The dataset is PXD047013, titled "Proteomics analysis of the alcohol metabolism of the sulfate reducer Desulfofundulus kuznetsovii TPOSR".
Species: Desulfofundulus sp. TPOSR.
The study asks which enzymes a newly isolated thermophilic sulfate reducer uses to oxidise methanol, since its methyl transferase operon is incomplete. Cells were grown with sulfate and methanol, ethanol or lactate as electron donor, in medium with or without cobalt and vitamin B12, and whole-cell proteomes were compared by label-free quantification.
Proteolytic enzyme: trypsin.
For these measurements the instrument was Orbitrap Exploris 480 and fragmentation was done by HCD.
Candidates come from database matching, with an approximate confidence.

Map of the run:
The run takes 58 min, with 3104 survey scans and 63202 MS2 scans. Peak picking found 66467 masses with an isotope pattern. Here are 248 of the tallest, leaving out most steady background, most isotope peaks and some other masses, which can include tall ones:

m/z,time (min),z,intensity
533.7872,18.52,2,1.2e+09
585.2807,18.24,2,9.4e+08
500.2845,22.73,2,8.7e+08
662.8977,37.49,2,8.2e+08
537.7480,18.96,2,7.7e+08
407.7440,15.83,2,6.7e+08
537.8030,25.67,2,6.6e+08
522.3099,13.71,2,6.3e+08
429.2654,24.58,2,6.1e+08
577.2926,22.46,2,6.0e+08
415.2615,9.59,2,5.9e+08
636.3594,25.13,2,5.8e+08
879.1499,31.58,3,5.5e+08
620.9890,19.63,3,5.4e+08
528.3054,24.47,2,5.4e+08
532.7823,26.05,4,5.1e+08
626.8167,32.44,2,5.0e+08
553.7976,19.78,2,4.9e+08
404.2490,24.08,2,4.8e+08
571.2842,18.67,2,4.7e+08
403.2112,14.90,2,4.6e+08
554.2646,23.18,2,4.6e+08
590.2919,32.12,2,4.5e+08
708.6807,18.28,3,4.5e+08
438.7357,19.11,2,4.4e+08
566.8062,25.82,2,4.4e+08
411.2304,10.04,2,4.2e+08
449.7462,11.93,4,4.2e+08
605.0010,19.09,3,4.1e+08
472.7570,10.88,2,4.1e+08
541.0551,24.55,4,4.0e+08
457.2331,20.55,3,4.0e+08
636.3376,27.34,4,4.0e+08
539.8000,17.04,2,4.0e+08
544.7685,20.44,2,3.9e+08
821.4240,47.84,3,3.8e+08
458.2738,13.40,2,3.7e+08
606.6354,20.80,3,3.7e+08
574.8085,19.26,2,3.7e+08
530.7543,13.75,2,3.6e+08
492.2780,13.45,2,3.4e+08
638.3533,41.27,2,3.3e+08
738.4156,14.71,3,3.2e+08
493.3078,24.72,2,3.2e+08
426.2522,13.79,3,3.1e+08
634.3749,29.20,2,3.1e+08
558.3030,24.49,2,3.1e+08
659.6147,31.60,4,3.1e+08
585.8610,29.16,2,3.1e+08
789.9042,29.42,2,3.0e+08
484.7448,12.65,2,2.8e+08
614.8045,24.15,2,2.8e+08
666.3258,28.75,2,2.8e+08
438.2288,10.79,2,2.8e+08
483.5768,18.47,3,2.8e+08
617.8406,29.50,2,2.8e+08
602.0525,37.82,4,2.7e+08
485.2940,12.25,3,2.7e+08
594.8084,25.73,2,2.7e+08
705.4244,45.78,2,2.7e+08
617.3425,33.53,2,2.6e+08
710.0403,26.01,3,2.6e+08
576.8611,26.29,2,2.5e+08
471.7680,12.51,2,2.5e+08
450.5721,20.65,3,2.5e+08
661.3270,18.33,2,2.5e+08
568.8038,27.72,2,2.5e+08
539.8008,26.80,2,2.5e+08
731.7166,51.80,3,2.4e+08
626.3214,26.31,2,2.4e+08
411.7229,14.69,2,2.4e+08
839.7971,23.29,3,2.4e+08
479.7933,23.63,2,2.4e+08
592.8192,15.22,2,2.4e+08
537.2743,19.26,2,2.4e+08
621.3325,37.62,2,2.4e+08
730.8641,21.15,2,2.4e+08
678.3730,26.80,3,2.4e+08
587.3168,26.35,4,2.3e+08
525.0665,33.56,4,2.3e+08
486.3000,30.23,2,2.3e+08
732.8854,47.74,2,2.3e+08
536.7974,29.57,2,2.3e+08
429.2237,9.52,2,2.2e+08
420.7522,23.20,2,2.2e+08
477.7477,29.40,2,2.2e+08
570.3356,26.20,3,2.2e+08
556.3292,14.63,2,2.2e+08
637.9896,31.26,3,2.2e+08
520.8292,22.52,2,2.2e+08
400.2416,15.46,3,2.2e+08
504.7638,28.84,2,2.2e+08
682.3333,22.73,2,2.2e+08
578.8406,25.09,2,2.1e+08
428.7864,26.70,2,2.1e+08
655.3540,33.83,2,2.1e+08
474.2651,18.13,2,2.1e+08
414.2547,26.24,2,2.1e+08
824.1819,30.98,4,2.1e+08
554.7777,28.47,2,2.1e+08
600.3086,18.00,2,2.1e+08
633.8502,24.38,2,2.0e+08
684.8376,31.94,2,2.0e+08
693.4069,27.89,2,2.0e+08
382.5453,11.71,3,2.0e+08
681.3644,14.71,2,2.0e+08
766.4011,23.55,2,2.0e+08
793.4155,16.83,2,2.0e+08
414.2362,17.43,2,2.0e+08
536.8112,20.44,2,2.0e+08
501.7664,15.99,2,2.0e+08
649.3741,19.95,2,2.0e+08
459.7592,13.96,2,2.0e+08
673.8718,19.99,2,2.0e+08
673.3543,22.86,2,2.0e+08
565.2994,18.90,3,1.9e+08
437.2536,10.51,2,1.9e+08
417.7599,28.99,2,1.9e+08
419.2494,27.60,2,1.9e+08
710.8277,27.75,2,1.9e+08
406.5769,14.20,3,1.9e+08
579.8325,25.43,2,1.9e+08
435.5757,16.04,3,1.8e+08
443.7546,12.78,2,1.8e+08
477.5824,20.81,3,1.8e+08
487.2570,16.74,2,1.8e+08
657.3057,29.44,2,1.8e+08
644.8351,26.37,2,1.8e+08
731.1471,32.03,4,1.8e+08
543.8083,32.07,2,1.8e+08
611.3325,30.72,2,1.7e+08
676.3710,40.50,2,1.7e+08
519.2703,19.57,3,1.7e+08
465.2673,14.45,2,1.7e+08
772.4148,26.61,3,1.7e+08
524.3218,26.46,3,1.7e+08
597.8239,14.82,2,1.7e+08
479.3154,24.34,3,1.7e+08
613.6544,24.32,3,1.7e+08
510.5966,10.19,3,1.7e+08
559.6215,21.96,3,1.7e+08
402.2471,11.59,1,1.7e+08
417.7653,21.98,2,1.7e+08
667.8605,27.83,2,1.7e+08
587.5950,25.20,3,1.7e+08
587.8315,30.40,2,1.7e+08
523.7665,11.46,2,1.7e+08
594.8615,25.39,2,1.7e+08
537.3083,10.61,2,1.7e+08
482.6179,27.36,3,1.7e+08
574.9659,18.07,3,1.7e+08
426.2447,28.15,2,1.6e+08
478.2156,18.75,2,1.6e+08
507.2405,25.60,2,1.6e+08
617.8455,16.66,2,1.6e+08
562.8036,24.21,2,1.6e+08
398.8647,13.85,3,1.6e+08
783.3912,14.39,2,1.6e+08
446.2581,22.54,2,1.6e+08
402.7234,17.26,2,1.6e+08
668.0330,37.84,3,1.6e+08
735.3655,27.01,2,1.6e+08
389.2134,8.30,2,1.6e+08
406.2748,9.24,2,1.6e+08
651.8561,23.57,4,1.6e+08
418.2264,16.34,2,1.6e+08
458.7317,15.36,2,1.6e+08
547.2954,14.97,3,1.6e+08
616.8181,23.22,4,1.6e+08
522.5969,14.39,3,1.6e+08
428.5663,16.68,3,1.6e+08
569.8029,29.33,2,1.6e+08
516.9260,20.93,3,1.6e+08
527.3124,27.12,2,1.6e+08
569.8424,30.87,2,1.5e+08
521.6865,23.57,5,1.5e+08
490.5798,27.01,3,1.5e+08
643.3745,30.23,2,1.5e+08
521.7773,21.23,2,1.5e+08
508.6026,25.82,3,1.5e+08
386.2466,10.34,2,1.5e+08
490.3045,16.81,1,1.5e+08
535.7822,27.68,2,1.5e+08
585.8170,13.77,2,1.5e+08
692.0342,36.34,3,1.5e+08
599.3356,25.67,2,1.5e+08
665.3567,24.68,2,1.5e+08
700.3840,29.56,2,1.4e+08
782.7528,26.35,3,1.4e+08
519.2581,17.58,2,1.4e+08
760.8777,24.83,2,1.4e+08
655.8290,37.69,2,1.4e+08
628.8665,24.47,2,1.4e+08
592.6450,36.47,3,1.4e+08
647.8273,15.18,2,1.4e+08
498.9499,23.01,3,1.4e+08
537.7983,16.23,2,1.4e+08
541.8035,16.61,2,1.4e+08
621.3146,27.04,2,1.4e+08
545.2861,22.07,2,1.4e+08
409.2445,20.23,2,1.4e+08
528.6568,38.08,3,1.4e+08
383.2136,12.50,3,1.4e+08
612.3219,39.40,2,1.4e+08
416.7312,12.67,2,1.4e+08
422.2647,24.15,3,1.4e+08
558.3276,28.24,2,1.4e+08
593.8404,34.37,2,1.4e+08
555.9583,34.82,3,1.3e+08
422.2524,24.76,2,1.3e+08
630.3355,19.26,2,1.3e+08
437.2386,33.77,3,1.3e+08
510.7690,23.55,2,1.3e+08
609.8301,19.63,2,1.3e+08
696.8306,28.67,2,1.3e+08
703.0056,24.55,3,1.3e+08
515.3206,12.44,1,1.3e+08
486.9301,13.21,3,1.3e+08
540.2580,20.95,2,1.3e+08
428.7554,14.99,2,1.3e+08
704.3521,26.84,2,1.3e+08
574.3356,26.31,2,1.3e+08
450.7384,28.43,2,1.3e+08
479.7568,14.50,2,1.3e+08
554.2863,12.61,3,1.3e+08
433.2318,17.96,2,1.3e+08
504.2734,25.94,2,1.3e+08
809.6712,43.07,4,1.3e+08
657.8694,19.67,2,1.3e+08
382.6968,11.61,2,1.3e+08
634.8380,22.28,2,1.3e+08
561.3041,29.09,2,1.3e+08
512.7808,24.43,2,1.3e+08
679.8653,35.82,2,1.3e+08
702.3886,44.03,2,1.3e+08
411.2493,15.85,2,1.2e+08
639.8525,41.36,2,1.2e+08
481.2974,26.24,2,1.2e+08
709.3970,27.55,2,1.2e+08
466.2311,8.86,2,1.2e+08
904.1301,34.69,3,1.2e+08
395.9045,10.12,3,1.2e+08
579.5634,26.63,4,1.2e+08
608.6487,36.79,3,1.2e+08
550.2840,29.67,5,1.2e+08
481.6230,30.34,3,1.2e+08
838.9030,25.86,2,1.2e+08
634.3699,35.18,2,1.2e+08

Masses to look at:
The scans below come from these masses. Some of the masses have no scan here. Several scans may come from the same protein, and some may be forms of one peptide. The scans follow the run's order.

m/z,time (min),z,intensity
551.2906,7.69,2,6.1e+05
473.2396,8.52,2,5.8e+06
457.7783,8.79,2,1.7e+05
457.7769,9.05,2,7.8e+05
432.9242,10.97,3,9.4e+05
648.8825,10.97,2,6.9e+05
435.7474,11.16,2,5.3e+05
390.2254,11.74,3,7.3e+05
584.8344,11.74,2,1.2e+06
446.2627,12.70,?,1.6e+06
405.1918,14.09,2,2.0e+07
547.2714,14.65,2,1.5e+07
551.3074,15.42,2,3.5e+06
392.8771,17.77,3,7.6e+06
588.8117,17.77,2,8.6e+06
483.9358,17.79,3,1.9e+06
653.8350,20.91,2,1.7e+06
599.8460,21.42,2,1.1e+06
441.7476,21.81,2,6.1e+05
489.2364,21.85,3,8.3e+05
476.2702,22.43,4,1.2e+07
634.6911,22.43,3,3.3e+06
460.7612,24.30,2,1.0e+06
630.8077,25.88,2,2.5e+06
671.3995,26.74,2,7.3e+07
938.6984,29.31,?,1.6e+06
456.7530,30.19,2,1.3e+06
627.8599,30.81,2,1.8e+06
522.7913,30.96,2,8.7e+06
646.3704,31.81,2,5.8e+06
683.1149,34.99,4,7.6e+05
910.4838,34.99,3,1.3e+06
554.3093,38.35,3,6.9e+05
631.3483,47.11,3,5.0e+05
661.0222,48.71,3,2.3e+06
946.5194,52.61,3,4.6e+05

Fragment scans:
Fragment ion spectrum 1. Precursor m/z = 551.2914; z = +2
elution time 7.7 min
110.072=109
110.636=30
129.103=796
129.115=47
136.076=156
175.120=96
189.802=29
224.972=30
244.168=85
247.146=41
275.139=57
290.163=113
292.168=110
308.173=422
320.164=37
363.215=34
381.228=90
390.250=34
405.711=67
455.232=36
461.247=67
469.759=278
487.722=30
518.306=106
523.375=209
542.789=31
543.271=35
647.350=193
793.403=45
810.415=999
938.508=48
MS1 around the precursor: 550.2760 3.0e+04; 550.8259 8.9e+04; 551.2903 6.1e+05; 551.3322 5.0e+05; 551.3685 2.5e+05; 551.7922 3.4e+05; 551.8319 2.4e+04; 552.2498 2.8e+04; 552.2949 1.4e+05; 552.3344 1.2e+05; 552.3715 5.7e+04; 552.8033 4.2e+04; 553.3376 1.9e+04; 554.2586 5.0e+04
Plausible peptides:
1) YKYEQSKR (very high)
From: Translation initiation factor IF-3 (infC, A0A1M6F777, Desulfofundulus thermosubterraneus)
Peak labels: Imm-R = 129.115, Imm-Y = 136.076, y1 = 175.120, b2-NH3 = 275.139, b2 = 292.168, y3 = 390.250, y6 2+ = 405.711, b3 = 455.232, y7-NH3 2+ = 461.247, y7 2+ = 469.759, y4 = 518.306, y5 = 647.350, y6 = 810.415, y7 = 938.508

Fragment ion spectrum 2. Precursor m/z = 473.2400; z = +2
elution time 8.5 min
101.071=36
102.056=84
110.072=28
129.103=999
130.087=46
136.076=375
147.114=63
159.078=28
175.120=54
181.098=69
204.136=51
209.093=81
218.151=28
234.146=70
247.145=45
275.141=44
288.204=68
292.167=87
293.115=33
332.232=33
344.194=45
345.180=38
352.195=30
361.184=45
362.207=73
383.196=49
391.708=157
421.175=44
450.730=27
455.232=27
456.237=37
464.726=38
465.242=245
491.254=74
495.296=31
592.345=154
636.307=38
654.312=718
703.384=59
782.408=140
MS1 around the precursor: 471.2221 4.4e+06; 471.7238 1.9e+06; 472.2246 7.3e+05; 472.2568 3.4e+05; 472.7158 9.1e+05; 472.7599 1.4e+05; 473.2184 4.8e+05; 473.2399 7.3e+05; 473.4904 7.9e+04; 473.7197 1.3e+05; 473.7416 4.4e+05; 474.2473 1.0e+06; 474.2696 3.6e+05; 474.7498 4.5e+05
Against scan 1, this peptide measures about 156.10 Da lighter. Shared peaks include scan 1's b2 and b3. Moved by the same mass: scan 1's y3 to 234.146 (y2 here), y4 to 362.207 (y3 here), y5 to 491.254 (y4 here), y6 to 654.312 (y5 here), y7 to 782.408 (y6 here).
Plausible peptides:
1) YKYEQSK (very high)
From: Translation initiation factor IF-3 (infC, A0A1M6F777, Desulfofundulus thermosubterraneus)
Peak labels: Imm-Q = 101.071, Imm-E = 102.056, y1-H2O = 129.103, y1-NH3 = 130.087, Imm-Y = 136.076, y1 = 147.114, y2 = 234.146, b2-NH3 = 275.141, b2 = 292.167, internal-YE = 293.115, y3-H2O = 344.194, y3-NH3 = 345.180, y3 = 362.207, y6-NH3 2+ = 383.196, y6 2+ = 391.708, internal-YEQ = 421.175, b3 = 455.232, p-NH3 2+ = 464.726, y4 = 491.254, y5-H2O = 636.307, y5 = 654.312, y6 = 782.408

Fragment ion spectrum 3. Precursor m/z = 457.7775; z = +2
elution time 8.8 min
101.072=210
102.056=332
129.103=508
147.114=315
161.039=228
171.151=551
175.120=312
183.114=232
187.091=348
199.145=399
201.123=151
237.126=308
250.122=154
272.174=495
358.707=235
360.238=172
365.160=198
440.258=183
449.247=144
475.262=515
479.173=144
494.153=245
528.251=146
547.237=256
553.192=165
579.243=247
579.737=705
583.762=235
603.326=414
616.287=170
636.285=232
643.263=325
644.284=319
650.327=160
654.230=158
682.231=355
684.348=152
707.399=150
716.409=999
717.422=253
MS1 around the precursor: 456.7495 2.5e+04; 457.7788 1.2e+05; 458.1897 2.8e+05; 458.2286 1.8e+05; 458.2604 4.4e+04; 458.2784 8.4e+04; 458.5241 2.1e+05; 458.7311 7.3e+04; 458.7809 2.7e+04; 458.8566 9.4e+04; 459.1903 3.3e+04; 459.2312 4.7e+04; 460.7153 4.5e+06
Plausible peptides:
1) VVIQDGKR (very high)
From: Serine acetyltransferase (SAMN02745219_01609, A0A1M6G3C2, Desulfofundulus thermosubterraneus)
Peak labels: Imm-Q = 101.072, a2 = 171.151, y1 = 175.120, b2 = 199.145, y6 2+ = 358.707, y3 = 360.238, y4 = 475.262, y5 = 603.326, y6 = 716.409

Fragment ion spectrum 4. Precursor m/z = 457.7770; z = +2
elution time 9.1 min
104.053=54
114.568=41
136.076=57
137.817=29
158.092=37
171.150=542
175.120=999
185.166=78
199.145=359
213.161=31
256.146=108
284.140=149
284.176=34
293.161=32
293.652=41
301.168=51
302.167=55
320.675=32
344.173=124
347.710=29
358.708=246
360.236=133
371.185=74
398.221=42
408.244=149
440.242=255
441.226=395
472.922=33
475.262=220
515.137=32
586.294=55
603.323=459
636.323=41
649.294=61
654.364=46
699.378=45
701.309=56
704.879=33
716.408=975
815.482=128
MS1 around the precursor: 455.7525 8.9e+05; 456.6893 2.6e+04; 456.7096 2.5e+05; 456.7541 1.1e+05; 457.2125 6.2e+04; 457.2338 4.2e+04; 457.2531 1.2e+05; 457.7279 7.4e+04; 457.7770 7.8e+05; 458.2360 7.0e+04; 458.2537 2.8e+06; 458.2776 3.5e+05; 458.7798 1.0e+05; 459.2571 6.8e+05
Same precursor as scan 3 and at about the same time. The peaks in common include scan 3's b2, y1, y3, y4, y5, y6 and y6 2+.
Plausible peptides:
1) VVIQDGKR (very high)
From: Serine acetyltransferase (SAMN02745219_01609, A0A1M6G3C2, Desulfofundulus thermosubterraneus)
Peak labels: y1-NH3 = 158.092, a2 = 171.150, y1 = 175.120, internal-VI-CO = 185.166, b2 = 199.145, internal-VI = 213.161, y5-H2O 2+ = 293.161, y5-NH3 2+ = 293.652, y5 2+ = 302.167, y6 2+ = 358.708, y3 = 360.236, y7 2+ = 408.244, y4 = 475.262, y5-NH3 = 586.294, y5 = 603.323, y6-NH3 = 699.378, y6 = 716.408, y7 = 815.482

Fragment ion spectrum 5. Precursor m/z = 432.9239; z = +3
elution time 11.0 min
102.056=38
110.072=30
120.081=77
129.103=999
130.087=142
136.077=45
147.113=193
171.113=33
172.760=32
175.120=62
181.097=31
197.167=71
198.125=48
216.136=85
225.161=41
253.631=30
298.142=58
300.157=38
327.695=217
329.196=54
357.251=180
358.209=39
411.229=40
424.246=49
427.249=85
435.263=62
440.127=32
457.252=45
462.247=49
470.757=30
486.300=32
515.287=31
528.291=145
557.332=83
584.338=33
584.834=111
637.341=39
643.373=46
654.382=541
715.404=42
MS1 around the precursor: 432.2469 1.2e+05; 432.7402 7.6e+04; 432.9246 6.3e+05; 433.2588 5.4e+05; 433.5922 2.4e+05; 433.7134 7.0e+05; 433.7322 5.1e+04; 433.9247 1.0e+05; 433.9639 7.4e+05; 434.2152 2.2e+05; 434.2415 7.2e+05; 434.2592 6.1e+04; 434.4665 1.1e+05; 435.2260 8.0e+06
Plausible peptides:
1) KLADSKPAEPLK (very high)
From: Serine acetyltransferase (SAMN02745219_01609, A0A1M6G3C2, Desulfofundulus thermosubterraneus)
Peak labels: Imm-E = 102.056, y1-H2O = 129.103, y1-NH3 = 130.087, y1 = 147.113, internal-SK-H2O = 198.125, internal-SK = 216.136, b2-NH3 = 225.161, internal-PAE = 298.142, internal-LAD = 300.157, y6 2+ = 327.695, y3 = 357.251, b4-NH3 = 411.229, p-NH3 3+ = 427.249, y8 2+ = 435.263, b9-NH3 2+ = 462.247, b9 2+ = 470.757, y4 = 486.300, b5 = 515.287, y10 2+ = 528.291, y5 = 557.332, y11 2+ = 584.834, b6 = 643.373, y6 = 654.382

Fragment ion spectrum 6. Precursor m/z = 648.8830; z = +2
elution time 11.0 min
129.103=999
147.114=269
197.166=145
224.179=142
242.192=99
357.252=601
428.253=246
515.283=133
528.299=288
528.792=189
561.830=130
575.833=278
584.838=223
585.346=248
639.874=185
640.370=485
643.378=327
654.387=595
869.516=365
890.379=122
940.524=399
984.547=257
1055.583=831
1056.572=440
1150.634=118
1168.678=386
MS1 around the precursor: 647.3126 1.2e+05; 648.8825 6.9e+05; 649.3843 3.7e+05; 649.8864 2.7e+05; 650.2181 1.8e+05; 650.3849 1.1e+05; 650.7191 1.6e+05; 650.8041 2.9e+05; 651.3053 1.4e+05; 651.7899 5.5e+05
The same neutral mass as scan 5, at another charge and at about the same time. The peaks in common include scan 5's b5, b6, y1, y3, y6, y10 2+ and y11 2+.
Plausible peptides:
1) KLADSKPAEPLK (very high)
From: Serine acetyltransferase (SAMN02745219_01609, A0A1M6G3C2, Desulfofundulus thermosubterraneus)
Peak labels: y1-H2O = 129.103, y1 = 147.114, b2-H2O = 224.179, b2 = 242.192, y3 = 357.252, b4 = 428.253, b5 = 515.283, y10 2+ = 528.299, b11 2+ = 575.833, y11 2+ = 584.838, p-H2O 2+ = 639.874, p-NH3 2+ = 640.370, b6 = 643.378, y6 = 654.387, y8 = 869.516, b9 = 940.524, y9 = 984.547, y10 = 1055.583, y11 = 1168.678

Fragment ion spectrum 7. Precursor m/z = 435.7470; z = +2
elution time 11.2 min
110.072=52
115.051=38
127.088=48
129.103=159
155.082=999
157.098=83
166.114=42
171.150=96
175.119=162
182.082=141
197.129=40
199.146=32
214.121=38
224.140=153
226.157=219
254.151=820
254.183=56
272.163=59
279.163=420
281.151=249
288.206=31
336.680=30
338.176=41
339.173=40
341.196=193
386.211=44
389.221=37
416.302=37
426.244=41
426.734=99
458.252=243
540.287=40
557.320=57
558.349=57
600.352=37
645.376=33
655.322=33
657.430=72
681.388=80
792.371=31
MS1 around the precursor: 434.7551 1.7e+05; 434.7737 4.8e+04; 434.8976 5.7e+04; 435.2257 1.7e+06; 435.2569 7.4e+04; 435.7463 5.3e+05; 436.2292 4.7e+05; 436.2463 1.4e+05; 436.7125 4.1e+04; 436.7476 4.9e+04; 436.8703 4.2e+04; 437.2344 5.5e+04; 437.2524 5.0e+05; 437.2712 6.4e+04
Plausible peptides: not identified

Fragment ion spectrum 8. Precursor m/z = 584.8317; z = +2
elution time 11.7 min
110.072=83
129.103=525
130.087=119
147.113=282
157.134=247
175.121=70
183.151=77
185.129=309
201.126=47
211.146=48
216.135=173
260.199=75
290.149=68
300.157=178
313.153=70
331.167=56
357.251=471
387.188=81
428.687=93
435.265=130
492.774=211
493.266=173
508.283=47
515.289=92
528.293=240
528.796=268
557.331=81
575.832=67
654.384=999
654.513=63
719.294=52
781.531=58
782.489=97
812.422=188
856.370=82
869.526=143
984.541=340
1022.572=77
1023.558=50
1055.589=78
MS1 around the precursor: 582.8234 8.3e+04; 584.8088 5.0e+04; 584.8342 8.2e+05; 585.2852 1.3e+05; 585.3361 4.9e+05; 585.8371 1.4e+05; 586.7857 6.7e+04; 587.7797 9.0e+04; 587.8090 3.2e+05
Relative to scan 5, the neutral mass is about 128.10 Da lighter. Recurring here: scan 5's y1, y3, y5, y6, y8 2+ and y10 2+. Moved by the same mass: scan 5's b5 to 387.188 (b4 here).
Plausible peptides:
1) LADSKPAEPLK (high)
From: Serine acetyltransferase (SAMN02745219_01609, A0A1M6G3C2, Desulfofundulus thermosubterraneus)
Peak labels: y1-H2O = 129.103, y1-NH3 = 130.087, y1 = 147.113, a2 = 157.134, internal-PL-CO = 183.151, b2 = 185.129, internal-PL = 211.146, internal-SK = 216.135, y2 = 260.199, b3 = 300.157, y3 = 357.251, b4 = 387.188, y8 2+ = 435.265, y9 2+ = 492.774, b5 = 515.289, y10 2+ = 528.293, y10 2+ 13C = 528.796, y5 = 557.331, p-H2O 2+ = 575.832, y6 = 654.384, y7 = 782.489, b8 = 812.422, y8 = 869.526, y9 = 984.541, y10 = 1055.589

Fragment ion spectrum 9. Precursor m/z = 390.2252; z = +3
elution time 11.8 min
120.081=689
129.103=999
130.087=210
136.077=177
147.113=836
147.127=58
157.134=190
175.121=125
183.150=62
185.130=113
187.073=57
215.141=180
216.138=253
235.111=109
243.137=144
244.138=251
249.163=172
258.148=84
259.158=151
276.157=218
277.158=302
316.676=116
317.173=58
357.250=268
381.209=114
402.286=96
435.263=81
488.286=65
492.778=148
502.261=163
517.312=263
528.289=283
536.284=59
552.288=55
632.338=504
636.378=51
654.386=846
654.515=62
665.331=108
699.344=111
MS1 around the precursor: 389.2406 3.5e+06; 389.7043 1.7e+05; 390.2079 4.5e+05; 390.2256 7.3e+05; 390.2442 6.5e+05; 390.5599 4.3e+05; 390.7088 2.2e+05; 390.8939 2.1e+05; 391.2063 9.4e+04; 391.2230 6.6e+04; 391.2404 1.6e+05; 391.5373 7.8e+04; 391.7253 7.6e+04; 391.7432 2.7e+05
Same neutral mass as scan 8, in a different charge state and at about the same time. The peaks in common include that scan's b2, y1, y3, y6, y8 2+, y9 2+ and y10 2+.
Plausible peptides:
1) LADSKPAEPLK (very high)
From: Serine acetyltransferase (SAMN02745219_01609, A0A1M6G3C2, Desulfofundulus thermosubterraneus)
Peak labels: y1-H2O = 129.103, y1-NH3 = 130.087, y1 = 147.113, a2 = 157.134, b2 = 185.130, b5 2+ = 258.148, y3 = 357.250, y8 2+ = 435.263, y9 2+ = 492.778, y10 2+ = 528.289, y6-H2O = 636.378, y6 = 654.386

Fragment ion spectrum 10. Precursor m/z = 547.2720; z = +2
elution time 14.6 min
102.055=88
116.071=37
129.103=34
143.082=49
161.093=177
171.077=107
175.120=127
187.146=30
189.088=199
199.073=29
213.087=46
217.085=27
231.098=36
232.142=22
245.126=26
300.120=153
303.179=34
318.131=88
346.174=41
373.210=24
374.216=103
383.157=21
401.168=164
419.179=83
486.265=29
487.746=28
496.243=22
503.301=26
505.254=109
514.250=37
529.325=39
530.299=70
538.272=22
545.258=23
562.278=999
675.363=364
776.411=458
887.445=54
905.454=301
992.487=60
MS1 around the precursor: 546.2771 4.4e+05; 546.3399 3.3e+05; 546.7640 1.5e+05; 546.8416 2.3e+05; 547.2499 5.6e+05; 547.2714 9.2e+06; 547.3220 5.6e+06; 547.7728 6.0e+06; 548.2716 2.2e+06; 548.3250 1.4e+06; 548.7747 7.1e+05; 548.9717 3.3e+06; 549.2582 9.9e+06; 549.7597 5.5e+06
Plausible peptides:
1) TSETIGMAQR (very high)
From: Indolepyruvate ferredoxin oxidoreductase beta subunit (SAMN02745219_00226, A0A1M6API0, Desulfofundulus thermosubterraneus)
Peak labels: Imm-E = 102.055, a2 = 161.093, b2-H2O = 171.077, y1 = 175.120, b2 = 189.088, internal-SE-H2O = 199.073, internal-ET-H2O = 213.087, internal-SE = 217.085, internal-ET = 231.098, b3-H2O = 300.120, y2 = 303.179, b3 = 318.131, y3 = 374.216, b4-H2O = 401.168, b4 = 419.179, y9-H2O 2+ = 487.746, y4 = 505.254, b5-H2O = 514.250, y5-NH3 = 545.258, y5 = 562.278, y6 = 675.363, y7 = 776.411, y8-H2O = 887.445, y8 = 905.454, y9 = 992.487

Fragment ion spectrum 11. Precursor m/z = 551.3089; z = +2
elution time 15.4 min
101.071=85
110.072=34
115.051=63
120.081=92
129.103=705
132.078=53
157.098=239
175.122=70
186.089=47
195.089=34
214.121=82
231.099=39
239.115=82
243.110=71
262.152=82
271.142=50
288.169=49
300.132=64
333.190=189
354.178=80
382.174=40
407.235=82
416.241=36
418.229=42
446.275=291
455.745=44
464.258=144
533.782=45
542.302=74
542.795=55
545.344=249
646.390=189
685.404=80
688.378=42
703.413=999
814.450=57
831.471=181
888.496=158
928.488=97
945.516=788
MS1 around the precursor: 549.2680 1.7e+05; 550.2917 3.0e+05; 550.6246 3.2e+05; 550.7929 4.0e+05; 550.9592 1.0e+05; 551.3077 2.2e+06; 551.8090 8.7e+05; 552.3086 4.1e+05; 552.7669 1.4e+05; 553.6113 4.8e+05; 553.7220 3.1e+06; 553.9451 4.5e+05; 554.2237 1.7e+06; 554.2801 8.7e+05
Plausible peptides:
1) GVGGQGTVLASR (very high)
From: Indolepyruvate ferredoxin oxidoreductase beta subunit (SAMN02745219_00226, A0A1M6API0, Desulfofundulus thermosubterraneus)
Peak labels: Imm-Q = 101.071, internal-GG = 115.051, a2 = 129.103, b2 = 157.098, y1 = 175.122, internal-GQ = 186.089, b3 = 214.121, internal-GGQ = 243.110, y2 = 262.152, b4 = 271.142, internal-GGQG = 300.132, y3 = 333.190, b5-NH3 = 382.174, y8-H2O 2+ = 407.235, y8 2+ = 416.241, y4 = 446.275, y10-H2O 2+ = 464.258, p-H2O 2+ = 542.302, p-NH3 2+ = 542.795, y5 = 545.344, y6 = 646.390, y7-H2O = 685.404, y7 = 703.413, y8-NH3 = 814.450, y8 = 831.471, y9 = 888.496, y10-NH3 = 928.488, y10 = 945.516

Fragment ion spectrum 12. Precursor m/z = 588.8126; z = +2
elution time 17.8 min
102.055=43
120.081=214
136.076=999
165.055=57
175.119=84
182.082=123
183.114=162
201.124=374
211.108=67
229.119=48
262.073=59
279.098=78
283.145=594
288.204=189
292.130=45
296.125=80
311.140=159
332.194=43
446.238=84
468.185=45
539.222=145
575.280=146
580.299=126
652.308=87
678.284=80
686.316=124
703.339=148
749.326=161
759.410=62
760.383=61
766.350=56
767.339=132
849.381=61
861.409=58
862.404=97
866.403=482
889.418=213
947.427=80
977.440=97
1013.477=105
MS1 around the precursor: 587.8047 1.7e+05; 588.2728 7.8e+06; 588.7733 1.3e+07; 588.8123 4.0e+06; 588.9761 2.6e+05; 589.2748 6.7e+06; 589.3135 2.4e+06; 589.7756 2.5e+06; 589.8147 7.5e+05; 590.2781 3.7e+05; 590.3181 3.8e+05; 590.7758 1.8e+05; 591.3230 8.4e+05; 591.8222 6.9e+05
Plausible peptides:
1) NFRVNEEIR (very high)
From: Translation initiation factor IF-3 (infC, A0A1M6F777, Desulfofundulus thermosubterraneus)
Peak labels: Imm-E = 102.055, Imm-F = 120.081, y1 = 175.119, y2 = 288.204, p-NH3 2+ = 580.299, y6 = 759.410, b6 = 760.383, b7 = 889.418

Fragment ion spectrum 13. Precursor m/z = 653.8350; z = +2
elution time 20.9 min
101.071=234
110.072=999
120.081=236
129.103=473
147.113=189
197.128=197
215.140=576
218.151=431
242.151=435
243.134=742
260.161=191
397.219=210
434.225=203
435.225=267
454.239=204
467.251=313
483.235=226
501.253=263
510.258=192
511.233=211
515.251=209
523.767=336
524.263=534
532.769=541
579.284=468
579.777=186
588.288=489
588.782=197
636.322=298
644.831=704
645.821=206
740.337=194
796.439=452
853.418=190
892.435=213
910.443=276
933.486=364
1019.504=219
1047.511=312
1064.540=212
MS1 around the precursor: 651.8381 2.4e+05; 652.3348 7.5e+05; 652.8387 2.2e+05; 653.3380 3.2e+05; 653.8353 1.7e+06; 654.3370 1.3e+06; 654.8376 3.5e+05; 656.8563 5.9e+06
Plausible peptides:
1) EIMHTQLGHQL (very high)
From: Translation initiation factor IF-3 (infC, A0A1M6F777, Desulfofundulus thermosubterraneus)
Peak labels: Imm-Q = 101.071, Imm-H = 110.072, a2 = 215.140, y2-H2O = 242.151, b2 = 243.134, y2 = 260.161, y3 = 397.219, y4 = 454.239, y8 2+ = 467.251, b4 = 511.233, b9-H2O 2+ = 515.251, y9-H2O 2+ = 523.767, b9 2+ = 524.263, y9 2+ = 532.769, b10-H2O 2+ = 579.284, b10-NH3 2+ = 579.777, b10 2+ = 588.288, p-H2O 2+ = 644.831, b6 = 740.337, y7 = 796.439, b7 = 853.418, b8-H2O = 892.435, b8 = 910.443, y8 = 933.486, a9 = 1019.504, b9 = 1047.511, y9 = 1064.540

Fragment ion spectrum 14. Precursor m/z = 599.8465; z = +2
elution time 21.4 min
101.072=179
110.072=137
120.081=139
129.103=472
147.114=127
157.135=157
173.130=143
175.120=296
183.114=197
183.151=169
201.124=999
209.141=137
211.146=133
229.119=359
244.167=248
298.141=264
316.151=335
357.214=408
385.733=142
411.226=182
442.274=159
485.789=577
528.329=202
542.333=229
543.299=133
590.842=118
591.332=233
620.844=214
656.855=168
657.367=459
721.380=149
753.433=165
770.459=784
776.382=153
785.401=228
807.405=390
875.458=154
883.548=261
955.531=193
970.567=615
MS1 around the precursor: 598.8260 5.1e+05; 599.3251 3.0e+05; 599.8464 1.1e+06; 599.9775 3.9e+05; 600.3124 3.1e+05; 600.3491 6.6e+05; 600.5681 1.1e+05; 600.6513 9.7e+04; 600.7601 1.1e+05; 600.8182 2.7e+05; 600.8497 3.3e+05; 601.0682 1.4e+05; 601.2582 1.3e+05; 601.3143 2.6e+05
Plausible peptides:
1) DLSIIERQPK (very high)
From: Translation initiation factor IF-3 (infC, A0A1M6F777, Desulfofundulus thermosubterraneus)
Peak labels: Imm-Q = 101.072, y1-H2O = 129.103, y1 = 147.114, a2 = 201.124, b2 = 229.119, y2 = 244.167, b3-H2O = 298.141, b3 = 316.151, y6 2+ = 385.733, b4-H2O = 411.226, y7 2+ = 442.274, y8 2+ = 485.789, y4 = 528.329, y9 2+ = 542.333, p-H2O 2+ = 590.842, p-NH3 2+ = 591.332, y5 = 657.367, y6-NH3 = 753.433, y6 = 770.459, y7 = 883.548, b8 = 955.531, y8 = 970.567

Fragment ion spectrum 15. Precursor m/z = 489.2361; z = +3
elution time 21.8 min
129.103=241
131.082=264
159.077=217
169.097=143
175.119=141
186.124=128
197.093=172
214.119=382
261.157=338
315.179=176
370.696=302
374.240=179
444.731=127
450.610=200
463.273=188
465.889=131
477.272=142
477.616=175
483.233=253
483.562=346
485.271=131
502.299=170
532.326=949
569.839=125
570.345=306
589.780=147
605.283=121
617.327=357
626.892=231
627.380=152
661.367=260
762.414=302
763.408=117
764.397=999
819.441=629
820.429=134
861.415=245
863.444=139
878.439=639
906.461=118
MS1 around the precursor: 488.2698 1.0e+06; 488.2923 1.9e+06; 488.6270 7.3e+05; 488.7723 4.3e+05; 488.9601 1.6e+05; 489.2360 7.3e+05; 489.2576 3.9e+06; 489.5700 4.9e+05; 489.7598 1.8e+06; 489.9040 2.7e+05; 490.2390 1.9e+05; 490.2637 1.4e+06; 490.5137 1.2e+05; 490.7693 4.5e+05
Plausible peptides: no peptide assigned

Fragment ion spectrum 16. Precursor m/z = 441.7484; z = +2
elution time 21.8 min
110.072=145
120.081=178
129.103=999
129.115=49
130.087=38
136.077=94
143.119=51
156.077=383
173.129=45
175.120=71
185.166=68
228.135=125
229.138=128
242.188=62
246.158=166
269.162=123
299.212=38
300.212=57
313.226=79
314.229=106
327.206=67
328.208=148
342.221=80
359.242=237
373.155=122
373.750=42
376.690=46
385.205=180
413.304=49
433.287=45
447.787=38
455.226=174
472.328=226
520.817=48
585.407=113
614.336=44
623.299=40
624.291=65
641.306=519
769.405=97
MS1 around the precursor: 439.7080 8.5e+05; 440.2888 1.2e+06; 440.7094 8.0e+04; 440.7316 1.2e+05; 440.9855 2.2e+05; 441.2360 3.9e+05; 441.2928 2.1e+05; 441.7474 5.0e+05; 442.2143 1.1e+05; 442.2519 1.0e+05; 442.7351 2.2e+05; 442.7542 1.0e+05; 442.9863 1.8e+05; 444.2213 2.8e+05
Plausible peptides:
1) IKWGELH (very high)
From: Nitrate reductase (GFC01_04365, A0A6N7INF9, Desulfofundulus thermobenzoicus)
Peak labels: Imm-H = 110.072, y1 = 156.077, b2 = 242.188, y2 = 269.162, internal-WGE = 373.155, y6-NH3 2+ = 376.690, y6 2+ = 385.205, y4 = 455.226, b5 = 614.336, y5-H2O = 623.299, y5 = 641.306, y6 = 769.405

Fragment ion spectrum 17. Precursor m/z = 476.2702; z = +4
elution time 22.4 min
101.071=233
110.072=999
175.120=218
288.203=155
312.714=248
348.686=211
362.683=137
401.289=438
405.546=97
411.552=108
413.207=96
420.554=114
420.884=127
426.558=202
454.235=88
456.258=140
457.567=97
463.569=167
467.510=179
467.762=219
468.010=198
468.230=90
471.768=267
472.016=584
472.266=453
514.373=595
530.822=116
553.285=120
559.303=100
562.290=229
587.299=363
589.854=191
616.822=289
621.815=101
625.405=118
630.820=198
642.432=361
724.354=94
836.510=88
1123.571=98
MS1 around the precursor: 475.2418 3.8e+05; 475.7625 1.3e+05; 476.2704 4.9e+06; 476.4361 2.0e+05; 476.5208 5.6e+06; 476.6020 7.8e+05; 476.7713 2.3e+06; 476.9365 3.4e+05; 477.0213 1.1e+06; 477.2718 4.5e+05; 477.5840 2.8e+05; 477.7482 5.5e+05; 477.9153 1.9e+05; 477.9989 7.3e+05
Plausible peptides:
1) GREIMHTQLGHQLLLR (very high)
From: Translation initiation factor IF-3 (infC, A0A1M6F777, Desulfofundulus thermosubterraneus)
Peak labels: Imm-Q = 101.071, Imm-H = 110.072, y1 = 175.120, y2 = 288.203, b6 2+ = 362.683, y3 = 401.289, b7 2+ = 413.207, b11 3+ = 420.884, b4 = 456.258, b12 3+ = 463.569, b8-H2O 2+ = 468.230, p-H2O 4+ = 471.768, p-NH3 4+ = 472.016, p-NH3 4+ 13C = 472.266, y4 = 514.373, y9-NH3 2+ = 530.822, b10-H2O 2+ = 553.285, a5 = 559.303, b10 2+ = 562.290, b5 = 587.299, y10 2+ = 589.854, b11-H2O 2+ = 621.815, y5-NH3 = 625.405, b11 2+ = 630.820, y5 = 642.432, b6 = 724.354, y7 = 836.510, b10 = 1123.571

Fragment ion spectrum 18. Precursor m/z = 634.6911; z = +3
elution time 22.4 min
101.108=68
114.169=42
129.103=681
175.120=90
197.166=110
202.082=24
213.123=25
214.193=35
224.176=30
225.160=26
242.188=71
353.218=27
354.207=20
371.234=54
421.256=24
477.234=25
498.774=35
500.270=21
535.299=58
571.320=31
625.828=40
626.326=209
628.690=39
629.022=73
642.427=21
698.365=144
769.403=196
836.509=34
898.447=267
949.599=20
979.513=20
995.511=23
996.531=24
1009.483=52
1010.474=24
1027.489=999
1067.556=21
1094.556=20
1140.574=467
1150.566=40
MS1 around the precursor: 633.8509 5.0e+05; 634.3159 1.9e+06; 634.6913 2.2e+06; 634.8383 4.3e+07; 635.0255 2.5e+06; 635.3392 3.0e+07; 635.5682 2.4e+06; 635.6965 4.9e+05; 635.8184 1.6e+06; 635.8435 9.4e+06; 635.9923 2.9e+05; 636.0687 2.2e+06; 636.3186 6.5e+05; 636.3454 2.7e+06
Same neutral mass as scan 17, in a different charge state and at about the same time. Recurring here: scan 17's y1, y5 and y7.
Plausible peptides:
1) GREIMHTQLGHQLLLR (high)
From: Translation initiation factor IF-3 (infC, A0A1M6F777, Desulfofundulus thermosubterraneus)
Peak labels: y1 = 175.120, b8 2+ = 477.234, p-H2O 3+ = 628.690, p-NH3 3+ = 629.022, y5 = 642.427, y7 = 836.509, y8 = 949.599
Likely interfering peptide: KIEEAYNFVR/2 at m/z 634.84, with b2 = 242.188, y3 = 421.256, b4 = 500.270, y4 = 535.299, y5 = 698.365, y6 = 769.403, y7 = 898.447, y8 = 1027.489, b9 = 1094.556, y9 = 1140.574

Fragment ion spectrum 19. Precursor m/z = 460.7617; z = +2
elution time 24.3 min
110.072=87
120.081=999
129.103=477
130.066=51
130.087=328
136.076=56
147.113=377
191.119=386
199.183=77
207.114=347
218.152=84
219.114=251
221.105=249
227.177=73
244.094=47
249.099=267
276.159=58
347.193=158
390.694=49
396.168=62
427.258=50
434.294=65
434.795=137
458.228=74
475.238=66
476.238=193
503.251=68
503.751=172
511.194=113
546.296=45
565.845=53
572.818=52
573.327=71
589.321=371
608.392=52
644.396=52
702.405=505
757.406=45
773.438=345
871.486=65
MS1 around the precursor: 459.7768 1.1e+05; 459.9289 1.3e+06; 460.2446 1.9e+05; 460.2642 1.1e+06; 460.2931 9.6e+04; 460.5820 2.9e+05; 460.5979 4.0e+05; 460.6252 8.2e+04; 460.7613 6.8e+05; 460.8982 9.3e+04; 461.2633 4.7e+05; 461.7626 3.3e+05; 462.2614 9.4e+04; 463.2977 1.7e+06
Plausible peptides:
1) FAIIEAEK (very high)
From: Endonuclease, Uma2 family (Restriction endonuclease fold) (SAMN02745219_01716, A0A1M6GFH3, Desulfofundulus thermosubterraneus)
Peak labels: Imm-F = 120.081, y1-H2O = 129.103, y1-NH3 = 130.087, y1 = 147.113, a2 = 191.119, internal-II-CO = 199.183, b2 = 219.114, internal-II = 227.177, y2 = 276.159, y3 = 347.193, internal-AIIE = 427.258, y4-H2O = 458.228, y4 = 476.238, y5 = 589.321, y6 = 702.405, y7 = 773.438

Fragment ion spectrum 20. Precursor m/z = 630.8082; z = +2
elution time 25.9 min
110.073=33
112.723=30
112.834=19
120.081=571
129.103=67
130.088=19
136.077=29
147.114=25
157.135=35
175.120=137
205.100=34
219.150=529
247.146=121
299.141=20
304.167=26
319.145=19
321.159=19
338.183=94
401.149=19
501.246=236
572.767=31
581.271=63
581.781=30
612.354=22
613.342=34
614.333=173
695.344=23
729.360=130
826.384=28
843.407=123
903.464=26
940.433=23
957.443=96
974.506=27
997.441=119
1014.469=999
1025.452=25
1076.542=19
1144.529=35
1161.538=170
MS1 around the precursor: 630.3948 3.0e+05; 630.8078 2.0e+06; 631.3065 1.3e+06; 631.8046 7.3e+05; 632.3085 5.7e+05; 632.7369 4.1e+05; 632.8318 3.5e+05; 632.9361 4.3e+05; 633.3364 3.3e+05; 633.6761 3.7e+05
Plausible peptides:
1) VFGNNDIYYR (very high)
From: Uncharacterized protein (SAMN02745219_00279, A0A1M6B2R5, Desulfofundulus thermosubterraneus)
Peak labels: Imm-F = 120.081, Imm-Y = 136.077, y1 = 175.120, internal-FG = 205.100, a2 = 219.150, b2 = 247.146, b3 = 304.167, y2-NH3 = 321.159, y2 = 338.183, y3 = 501.246, y9 2+ = 581.271, y4 = 614.333, y5 = 729.360, y6-NH3 = 826.384, y6 = 843.407, y7 = 957.443, y8-NH3 = 997.441, y8 = 1014.469, y9 = 1161.538

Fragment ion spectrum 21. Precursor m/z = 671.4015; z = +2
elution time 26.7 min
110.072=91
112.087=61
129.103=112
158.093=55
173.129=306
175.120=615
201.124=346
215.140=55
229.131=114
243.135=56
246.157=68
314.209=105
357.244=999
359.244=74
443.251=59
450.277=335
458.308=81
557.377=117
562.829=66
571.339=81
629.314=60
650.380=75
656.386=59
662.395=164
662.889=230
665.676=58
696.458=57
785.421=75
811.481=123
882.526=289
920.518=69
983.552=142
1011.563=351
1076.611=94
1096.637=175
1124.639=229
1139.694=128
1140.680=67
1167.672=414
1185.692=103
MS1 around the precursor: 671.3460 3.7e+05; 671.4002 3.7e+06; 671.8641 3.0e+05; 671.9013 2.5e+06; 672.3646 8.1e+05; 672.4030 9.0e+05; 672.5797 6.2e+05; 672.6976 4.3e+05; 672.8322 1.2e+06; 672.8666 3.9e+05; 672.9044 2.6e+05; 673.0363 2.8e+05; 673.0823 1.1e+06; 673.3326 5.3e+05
Plausible peptides: no confident match

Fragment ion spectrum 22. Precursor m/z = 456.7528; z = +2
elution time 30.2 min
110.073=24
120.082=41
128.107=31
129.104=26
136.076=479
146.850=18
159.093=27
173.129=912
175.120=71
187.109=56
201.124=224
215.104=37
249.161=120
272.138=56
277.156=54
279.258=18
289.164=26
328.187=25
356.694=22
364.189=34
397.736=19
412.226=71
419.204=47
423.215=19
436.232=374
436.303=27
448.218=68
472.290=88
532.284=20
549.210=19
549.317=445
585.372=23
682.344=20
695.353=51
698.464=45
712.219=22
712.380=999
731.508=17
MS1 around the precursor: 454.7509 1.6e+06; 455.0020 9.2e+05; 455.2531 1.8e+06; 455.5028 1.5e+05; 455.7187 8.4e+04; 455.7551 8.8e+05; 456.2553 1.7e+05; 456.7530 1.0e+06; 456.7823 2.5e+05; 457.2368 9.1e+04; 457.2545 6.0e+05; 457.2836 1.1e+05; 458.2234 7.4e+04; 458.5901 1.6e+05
Plausible peptides:
1) SLYLFNR (very high)
From: Nitrate reductase (GFC01_04365, A0A6N7INF9, Desulfofundulus thermobenzoicus)
Peak labels: Imm-F = 120.082, Imm-Y = 136.076, a2 = 173.129, y1 = 175.120, b2 = 201.124, internal-LY-CO = 249.161, y2-NH3 = 272.138, internal-LY = 277.156, y2 = 289.164, y5 2+ = 356.694, b3 = 364.189, y3-NH3 = 419.204, y3 = 436.232, y4 = 549.317, y5-NH3 = 695.353, y5 = 712.380

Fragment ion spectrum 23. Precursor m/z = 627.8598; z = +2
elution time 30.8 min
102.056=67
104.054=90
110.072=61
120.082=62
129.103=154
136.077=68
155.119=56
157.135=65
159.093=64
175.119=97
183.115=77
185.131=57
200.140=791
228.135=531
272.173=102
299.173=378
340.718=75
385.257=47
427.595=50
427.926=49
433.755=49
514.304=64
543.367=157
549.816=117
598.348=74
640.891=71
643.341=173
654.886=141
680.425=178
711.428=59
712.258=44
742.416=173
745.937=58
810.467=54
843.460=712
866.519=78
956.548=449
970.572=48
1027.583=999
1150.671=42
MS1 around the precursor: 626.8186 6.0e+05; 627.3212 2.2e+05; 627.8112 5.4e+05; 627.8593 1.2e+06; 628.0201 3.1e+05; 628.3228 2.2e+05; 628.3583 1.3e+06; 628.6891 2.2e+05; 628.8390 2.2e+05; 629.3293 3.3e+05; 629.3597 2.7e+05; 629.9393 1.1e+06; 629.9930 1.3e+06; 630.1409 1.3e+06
Plausible peptides:
1) NIAITVEELPR (very high)
From: Glutamine synthetase (SAMN02745219_02631, A0A1M6JK57, Desulfofundulus thermosubterraneus)
Peak labels: Imm-E = 102.056, internal-IA-CO = 157.135, y1 = 175.119, internal-IA = 185.131, a2 = 200.140, b2 = 228.135, y2 = 272.173, b3 = 299.173, y3 = 385.257, y4 = 514.304, y5 = 643.341, y6 = 742.416, y7 = 843.460, y8 = 956.548, y9 = 1027.583

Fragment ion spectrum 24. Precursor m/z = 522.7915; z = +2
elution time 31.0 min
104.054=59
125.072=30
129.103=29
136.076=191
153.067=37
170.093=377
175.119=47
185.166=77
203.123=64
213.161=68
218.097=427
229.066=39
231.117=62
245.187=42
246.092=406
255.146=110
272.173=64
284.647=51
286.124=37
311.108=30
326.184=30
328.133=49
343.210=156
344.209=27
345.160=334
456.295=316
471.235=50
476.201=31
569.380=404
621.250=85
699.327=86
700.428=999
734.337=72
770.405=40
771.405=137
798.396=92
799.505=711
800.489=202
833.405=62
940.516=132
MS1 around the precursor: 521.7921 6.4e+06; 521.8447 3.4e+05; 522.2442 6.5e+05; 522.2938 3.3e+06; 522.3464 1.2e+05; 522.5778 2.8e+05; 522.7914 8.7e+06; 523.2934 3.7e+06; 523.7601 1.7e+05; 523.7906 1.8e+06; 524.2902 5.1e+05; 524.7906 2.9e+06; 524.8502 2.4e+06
Plausible peptides:
1) NMVMILAPR (very high)
From: Translation initiation factor IF-3 (infC, A0A1M6F777, Desulfofundulus thermosubterraneus)
Peak labels: Imm-M = 104.054, y1 = 175.119, internal-MV-CO = 203.123, a2 = 218.097, b2-NH3 = 229.066, internal-MV = 231.117, b2 = 246.092, y2-NH3 = 255.146, y2 = 272.173, y3-NH3 = 326.184, b3-NH3 = 328.133, y3 = 343.210, b3 = 345.160, y4 = 456.295, b4 = 476.201, y5 = 569.380, y6 = 700.428

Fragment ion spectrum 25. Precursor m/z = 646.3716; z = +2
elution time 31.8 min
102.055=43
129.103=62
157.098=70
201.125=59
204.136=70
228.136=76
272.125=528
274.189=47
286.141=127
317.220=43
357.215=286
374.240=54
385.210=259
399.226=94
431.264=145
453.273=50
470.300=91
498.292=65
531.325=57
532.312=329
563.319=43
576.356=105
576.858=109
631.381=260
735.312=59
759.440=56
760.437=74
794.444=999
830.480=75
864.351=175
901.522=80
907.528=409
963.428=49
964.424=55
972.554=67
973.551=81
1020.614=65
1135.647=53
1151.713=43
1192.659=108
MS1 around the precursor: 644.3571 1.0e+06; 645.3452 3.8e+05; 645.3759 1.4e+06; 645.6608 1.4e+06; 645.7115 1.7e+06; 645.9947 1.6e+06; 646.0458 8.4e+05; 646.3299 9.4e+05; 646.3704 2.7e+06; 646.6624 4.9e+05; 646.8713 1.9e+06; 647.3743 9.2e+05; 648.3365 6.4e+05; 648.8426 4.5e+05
Plausible peptides:
1) VGDLIYVTGGLGK (very high)
From: Thiamine-monophosphate kinase (thiL, A0A1M6JM03, Desulfofundulus thermosubterraneus)
Peak labels: a2 = 129.103, b2 = 157.098, internal-VT = 201.125, y2 = 204.136, internal-GGL = 228.136, b3 = 272.125, internal-GDL = 286.141, y3 = 317.220, y4-NH3 = 357.215, y4 = 374.240, b4 = 385.210, internal-GDLI = 399.226, y5 = 431.264, a5 = 470.300, b5 = 498.292, y6 = 532.312, y7 = 631.381, y8 = 794.444, y9 = 907.528, y10 = 1020.614, y11 = 1135.647, y12 = 1192.659
Likely interfering peptide: DRNYGEEVAAAIDKEVR/3 at m/z 645.66, with y2 = 274.189, y4 = 531.325, b6 = 735.312, y6 = 759.440, y7 = 830.480, b7 = 864.351, y9 = 972.554

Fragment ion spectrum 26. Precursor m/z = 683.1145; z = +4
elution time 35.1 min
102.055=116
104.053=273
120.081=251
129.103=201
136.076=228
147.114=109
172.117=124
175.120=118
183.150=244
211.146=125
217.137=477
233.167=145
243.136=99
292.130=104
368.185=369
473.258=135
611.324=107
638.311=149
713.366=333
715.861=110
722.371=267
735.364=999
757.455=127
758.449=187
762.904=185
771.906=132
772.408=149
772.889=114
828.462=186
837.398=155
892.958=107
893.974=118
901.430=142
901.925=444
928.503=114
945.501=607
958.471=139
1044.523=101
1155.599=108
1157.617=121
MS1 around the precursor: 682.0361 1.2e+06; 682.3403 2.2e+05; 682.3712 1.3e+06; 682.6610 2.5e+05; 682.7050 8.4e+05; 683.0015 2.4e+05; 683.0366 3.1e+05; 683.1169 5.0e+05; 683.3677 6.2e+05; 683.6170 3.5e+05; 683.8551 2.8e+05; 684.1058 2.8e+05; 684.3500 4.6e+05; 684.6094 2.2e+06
Plausible peptides:
1) SKQEKDVIEVEGTVIEPLPNAMFR (high)
From: Translation initiation factor IF-1 (infA, A0A1M6GA34, Desulfofundulus thermosubterraneus)
Peak labels: Imm-E = 102.055, Imm-M = 104.053, Imm-F = 120.081, y1 = 175.120, internal-PL-CO = 183.150, internal-PL = 211.146, internal-IE = 243.136, y6 2+ = 368.185, y8 2+ = 473.258, y5 = 638.311, b13-H2O 2+ = 713.366, b13 2+ = 722.371, y6 = 735.364, b14-H2O 2+ = 762.904, b14 2+ = 771.906, b14 2+ 13C = 772.408, b8 = 928.503, y8 = 945.501

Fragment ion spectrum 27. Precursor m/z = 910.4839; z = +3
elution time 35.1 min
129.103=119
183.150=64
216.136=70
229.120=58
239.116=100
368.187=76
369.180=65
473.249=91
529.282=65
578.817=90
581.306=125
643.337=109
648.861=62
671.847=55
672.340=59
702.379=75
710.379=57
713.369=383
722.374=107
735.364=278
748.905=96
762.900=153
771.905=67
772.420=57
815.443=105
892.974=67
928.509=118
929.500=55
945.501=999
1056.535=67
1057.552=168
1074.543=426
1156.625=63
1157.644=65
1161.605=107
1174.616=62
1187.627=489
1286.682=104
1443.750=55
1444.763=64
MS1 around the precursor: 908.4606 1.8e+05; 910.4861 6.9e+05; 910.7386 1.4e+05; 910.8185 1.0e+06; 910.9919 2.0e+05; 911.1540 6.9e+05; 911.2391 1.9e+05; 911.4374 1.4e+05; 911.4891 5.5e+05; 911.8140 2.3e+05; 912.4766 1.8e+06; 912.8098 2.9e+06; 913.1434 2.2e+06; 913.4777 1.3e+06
The same neutral mass as scan 26, in a different charge state and at about the same time. Shared peaks include scan 26's b8, b13 2+, b14 2+, y6, y6 2+, y8 and y8 2+.
Plausible peptides:
1) SKQEKDVIEVEGTVIEPLPNAMFR (high)
From: Translation initiation factor IF-1 (infA, A0A1M6GA34, Desulfofundulus thermosubterraneus)
Peak labels: b2 = 216.136, internal-EV = 229.120, y6 2+ = 368.187, y8 2+ = 473.249, b9 2+ = 529.282, b10 2+ = 578.817, b11 2+ = 643.337, b12 2+ = 671.847, b13-H2O 2+ = 713.369, b13 2+ = 722.374, y6 = 735.364, b14-H2O 2+ = 762.900, b14 2+ = 771.905, b16 2+ = 892.974, b8 = 928.509, y8 = 945.501, y9-H2O = 1056.535, b9 = 1057.552, y9 = 1074.543, b10 = 1156.625, y10 = 1187.627, y11 = 1286.682, b13 = 1443.750, y13 = 1444.763

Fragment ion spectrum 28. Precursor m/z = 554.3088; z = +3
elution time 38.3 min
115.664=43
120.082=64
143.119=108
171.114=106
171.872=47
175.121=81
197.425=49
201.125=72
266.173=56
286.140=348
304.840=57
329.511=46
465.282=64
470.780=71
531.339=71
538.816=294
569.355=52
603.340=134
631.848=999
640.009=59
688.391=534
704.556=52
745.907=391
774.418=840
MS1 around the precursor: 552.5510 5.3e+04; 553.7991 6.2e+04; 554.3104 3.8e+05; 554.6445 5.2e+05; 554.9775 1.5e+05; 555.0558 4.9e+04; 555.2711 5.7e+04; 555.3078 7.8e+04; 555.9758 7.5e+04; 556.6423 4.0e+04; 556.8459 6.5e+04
Plausible peptides:
1) LGDLGEFGIIDRLSR (very high)
From: Thiamine-monophosphate kinase (thiL, A0A1M6JM03, Desulfofundulus thermosubterraneus)
Peak labels: Imm-F = 120.082, a2 = 143.119, b2 = 171.114, y1 = 175.121, internal-LS = 201.125, y4 2+ = 266.173, b3 = 286.140, y8 2+ = 465.282, y4 = 531.339, y9 2+ = 538.816, y10 2+ = 603.340, y11 2+ = 631.848, y12 2+ = 688.391, y13 2+ = 745.907, y14 2+ = 774.418

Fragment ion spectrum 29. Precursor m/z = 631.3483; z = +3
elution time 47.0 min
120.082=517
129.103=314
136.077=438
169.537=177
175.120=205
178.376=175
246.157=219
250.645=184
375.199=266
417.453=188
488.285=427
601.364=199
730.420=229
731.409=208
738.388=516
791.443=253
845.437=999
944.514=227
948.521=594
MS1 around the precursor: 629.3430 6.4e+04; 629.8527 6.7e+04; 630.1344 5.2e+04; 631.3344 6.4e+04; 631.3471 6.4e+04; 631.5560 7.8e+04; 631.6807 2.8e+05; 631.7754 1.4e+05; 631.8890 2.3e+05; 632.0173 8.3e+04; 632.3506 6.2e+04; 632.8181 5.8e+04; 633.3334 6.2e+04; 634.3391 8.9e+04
Plausible peptides:
1) GIFKEYPLVDELLEAR (very high)
From: Looped-hinge helix DNA binding domain-containing protein, AbrB family (SAMN02745219_03462, A0A1M6MK53, Desulfofundulus thermosubterraneus)
Peak labels: Imm-F = 120.082, Imm-Y = 136.077, y1 = 175.120, y2 = 246.157, y3 = 375.199, y4 = 488.285, y5 = 601.364, y6 = 730.420, b6 = 738.388, y7 = 845.437, y8 = 944.514, b8 = 948.521

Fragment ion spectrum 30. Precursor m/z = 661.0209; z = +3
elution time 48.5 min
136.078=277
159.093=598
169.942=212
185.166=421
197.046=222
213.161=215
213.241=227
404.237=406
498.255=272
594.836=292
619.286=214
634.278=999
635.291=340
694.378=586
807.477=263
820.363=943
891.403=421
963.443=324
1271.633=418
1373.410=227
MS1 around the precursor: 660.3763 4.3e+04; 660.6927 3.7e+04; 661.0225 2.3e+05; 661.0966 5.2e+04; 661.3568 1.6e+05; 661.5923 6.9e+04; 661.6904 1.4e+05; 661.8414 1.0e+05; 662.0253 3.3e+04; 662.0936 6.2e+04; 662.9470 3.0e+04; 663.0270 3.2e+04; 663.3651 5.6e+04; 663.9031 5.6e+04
Plausible peptides:
1) LVPTDLAPVLAAWSEENR (high)
From: Glutamine synthetase (SAMN02745219_02631, A0A1M6JK57, Desulfofundulus thermosubterraneus)
Peak labels: Imm-W = 159.093, a2 = 185.166, b2 = 213.161, internal-PTDLA = 498.255, y5 = 634.278, b8 = 807.477, y6 = 820.363, y7 = 891.403, y11 = 1271.633

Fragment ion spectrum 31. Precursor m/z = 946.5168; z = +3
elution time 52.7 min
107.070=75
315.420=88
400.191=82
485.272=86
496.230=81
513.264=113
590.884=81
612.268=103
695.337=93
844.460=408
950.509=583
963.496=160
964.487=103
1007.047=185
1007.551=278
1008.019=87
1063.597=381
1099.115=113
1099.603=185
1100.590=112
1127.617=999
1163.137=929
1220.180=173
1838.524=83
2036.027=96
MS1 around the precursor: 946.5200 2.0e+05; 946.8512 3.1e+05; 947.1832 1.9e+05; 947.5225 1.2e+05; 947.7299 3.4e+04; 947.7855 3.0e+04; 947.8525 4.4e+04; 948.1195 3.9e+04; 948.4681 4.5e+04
Plausible peptides:
1) VGENLAGALIPDGRADVLLGFELAEAAR (high)
From: Indolepyruvate ferredoxin oxidoreductase beta subunit (SAMN02745219_00226, A0A1M6API0, Desulfofundulus thermosubterraneus)
Peak labels: a5 = 485.272, b5 = 513.264, b8-NH3 = 695.337, y16 2+ = 844.460, y18 2+ = 950.509, y9 = 963.496, y19 2+ = 1007.047, y19 2+ 13C = 1007.551, y20 2+ = 1063.597, y21 2+ = 1099.115, y22 2+ = 1127.617, y23 2+ = 1163.137

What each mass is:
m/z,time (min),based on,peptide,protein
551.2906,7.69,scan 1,YKYEQSKR,infC
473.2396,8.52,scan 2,YKYEQSK,infC
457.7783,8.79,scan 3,VVIQDGKR,Serine acetyltransferase (A0A1M6G3C2)
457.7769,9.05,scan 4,VVIQDGKR,Serine acetyltransferase (A0A1M6G3C2)
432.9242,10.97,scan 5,KLADSKPAEPLK,Serine acetyltransferase (A0A1M6G3C2)
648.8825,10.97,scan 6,KLADSKPAEPLK,Serine acetyltransferase (A0A1M6G3C2)
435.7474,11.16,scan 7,unknown,-
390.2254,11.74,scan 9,LADSKPAEPLK,Serine acetyltransferase (A0A1M6G3C2)
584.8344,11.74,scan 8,LADSKPAEPLK,Serine acetyltransferase (A0A1M6G3C2)
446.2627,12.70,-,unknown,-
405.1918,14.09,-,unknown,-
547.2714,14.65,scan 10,TSETIGMAQR,Indolepyruvate ferredoxin oxidoreductase beta subunit (A0A1M6API0)
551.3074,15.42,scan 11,GVGGQGTVLASR,Indolepyruvate ferredoxin oxidoreductase beta subunit (A0A1M6API0)
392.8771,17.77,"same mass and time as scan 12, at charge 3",NFRVNEEIR,infC
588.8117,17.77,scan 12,NFRVNEEIR,infC
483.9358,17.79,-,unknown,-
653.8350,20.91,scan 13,EIMHTQLGHQL,infC
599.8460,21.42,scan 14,DLSIIERQPK,infC
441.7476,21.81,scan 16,IKWGELH,Nitrate reductase (A0A6N7INF9)
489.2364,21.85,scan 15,unknown,-
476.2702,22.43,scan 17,GREIMHTQLGHQLLLR,infC
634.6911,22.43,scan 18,GREIMHTQLGHQLLLR,infC
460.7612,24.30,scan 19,FAIIEAEK,"Endonuclease, Uma2 family (Restriction endonuclease fold) (A0A1M6GFH3)"
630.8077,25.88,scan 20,VFGNNDIYYR,Uncharacterized protein (A0A1M6B2R5)
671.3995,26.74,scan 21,unknown,-
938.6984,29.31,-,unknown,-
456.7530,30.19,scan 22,SLYLFNR,Nitrate reductase (A0A6N7INF9)
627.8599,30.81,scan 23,NIAITVEELPR,Glutamine synthetase (A0A1M6JK57)
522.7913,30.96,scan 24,NMVMILAPR,infC
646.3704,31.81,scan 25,VGDLIYVTGGLGK,thiL
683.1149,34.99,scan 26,SKQEKDVIEVEGTVIEPLPNAMFR,infA
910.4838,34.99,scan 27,SKQEKDVIEVEGTVIEPLPNAMFR,infA
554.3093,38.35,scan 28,LGDLGEFGIIDRLSR,thiL
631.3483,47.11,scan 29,GIFKEYPLVDELLEAR,"Looped-hinge helix DNA binding domain-containing protein, AbrB family (A0A1M6MK53)"
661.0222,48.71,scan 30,LVPTDLAPVLAAWSEENR,Glutamine synthetase (A0A1M6JK57)
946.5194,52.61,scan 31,VGENLAGALIPDGRADVLLGFELAEAAR,Indolepyruvate ferredoxin oxidoreductase beta subunit (A0A1M6API0)

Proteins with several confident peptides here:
- Scans 1, 2, 12, 13, 14, 17, 18 and 24: 7 peptides of Translation initiation factor IF-3 (infC, A0A1M6F777, Desulfofundulus thermosubterraneus). These scans cover residues 18-26, 79-86, 138-153, 160-169 and 174-182 of its 204 residues.
- Scans 3, 4, 5, 6, 8 and 9: 3 peptides of Serine acetyltransferase (SAMN02745219_01609, A0A1M6G3C2, Desulfofundulus thermosubterraneus). These scans cover residues 167-174 and 218-229 of its 244 residues.
- Scans 10, 11 and 31: 3 peptides of Indolepyruvate ferredoxin oxidoreductase beta subunit (SAMN02745219_00226, A0A1M6API0, Desulfofundulus thermosubterraneus). These scans cover residues 9-20, 35-44 and 54-81 of its 196 residues.
- Scans 16 and 22: 2 peptides of Nitrate reductase (GFC01_04365, A0A6N7INF9, Desulfofundulus thermobenzoicus). These scans cover residues 65-71 and 214-220 of its 220 residues.
- Scans 23 and 30: 2 peptides of Glutamine synthetase (SAMN02745219_02631, A0A1M6JK57, Desulfofundulus thermosubterraneus). These scans cover residues 34-44 and 298-315 of its 439 residues.
- Scans 25 and 28: 2 peptides of Thiamine-monophosphate kinase (thiL, A0A1M6JM03, Desulfofundulus thermosubterraneus). These scans cover residues 3-17 and 158-170 of its 335 residues.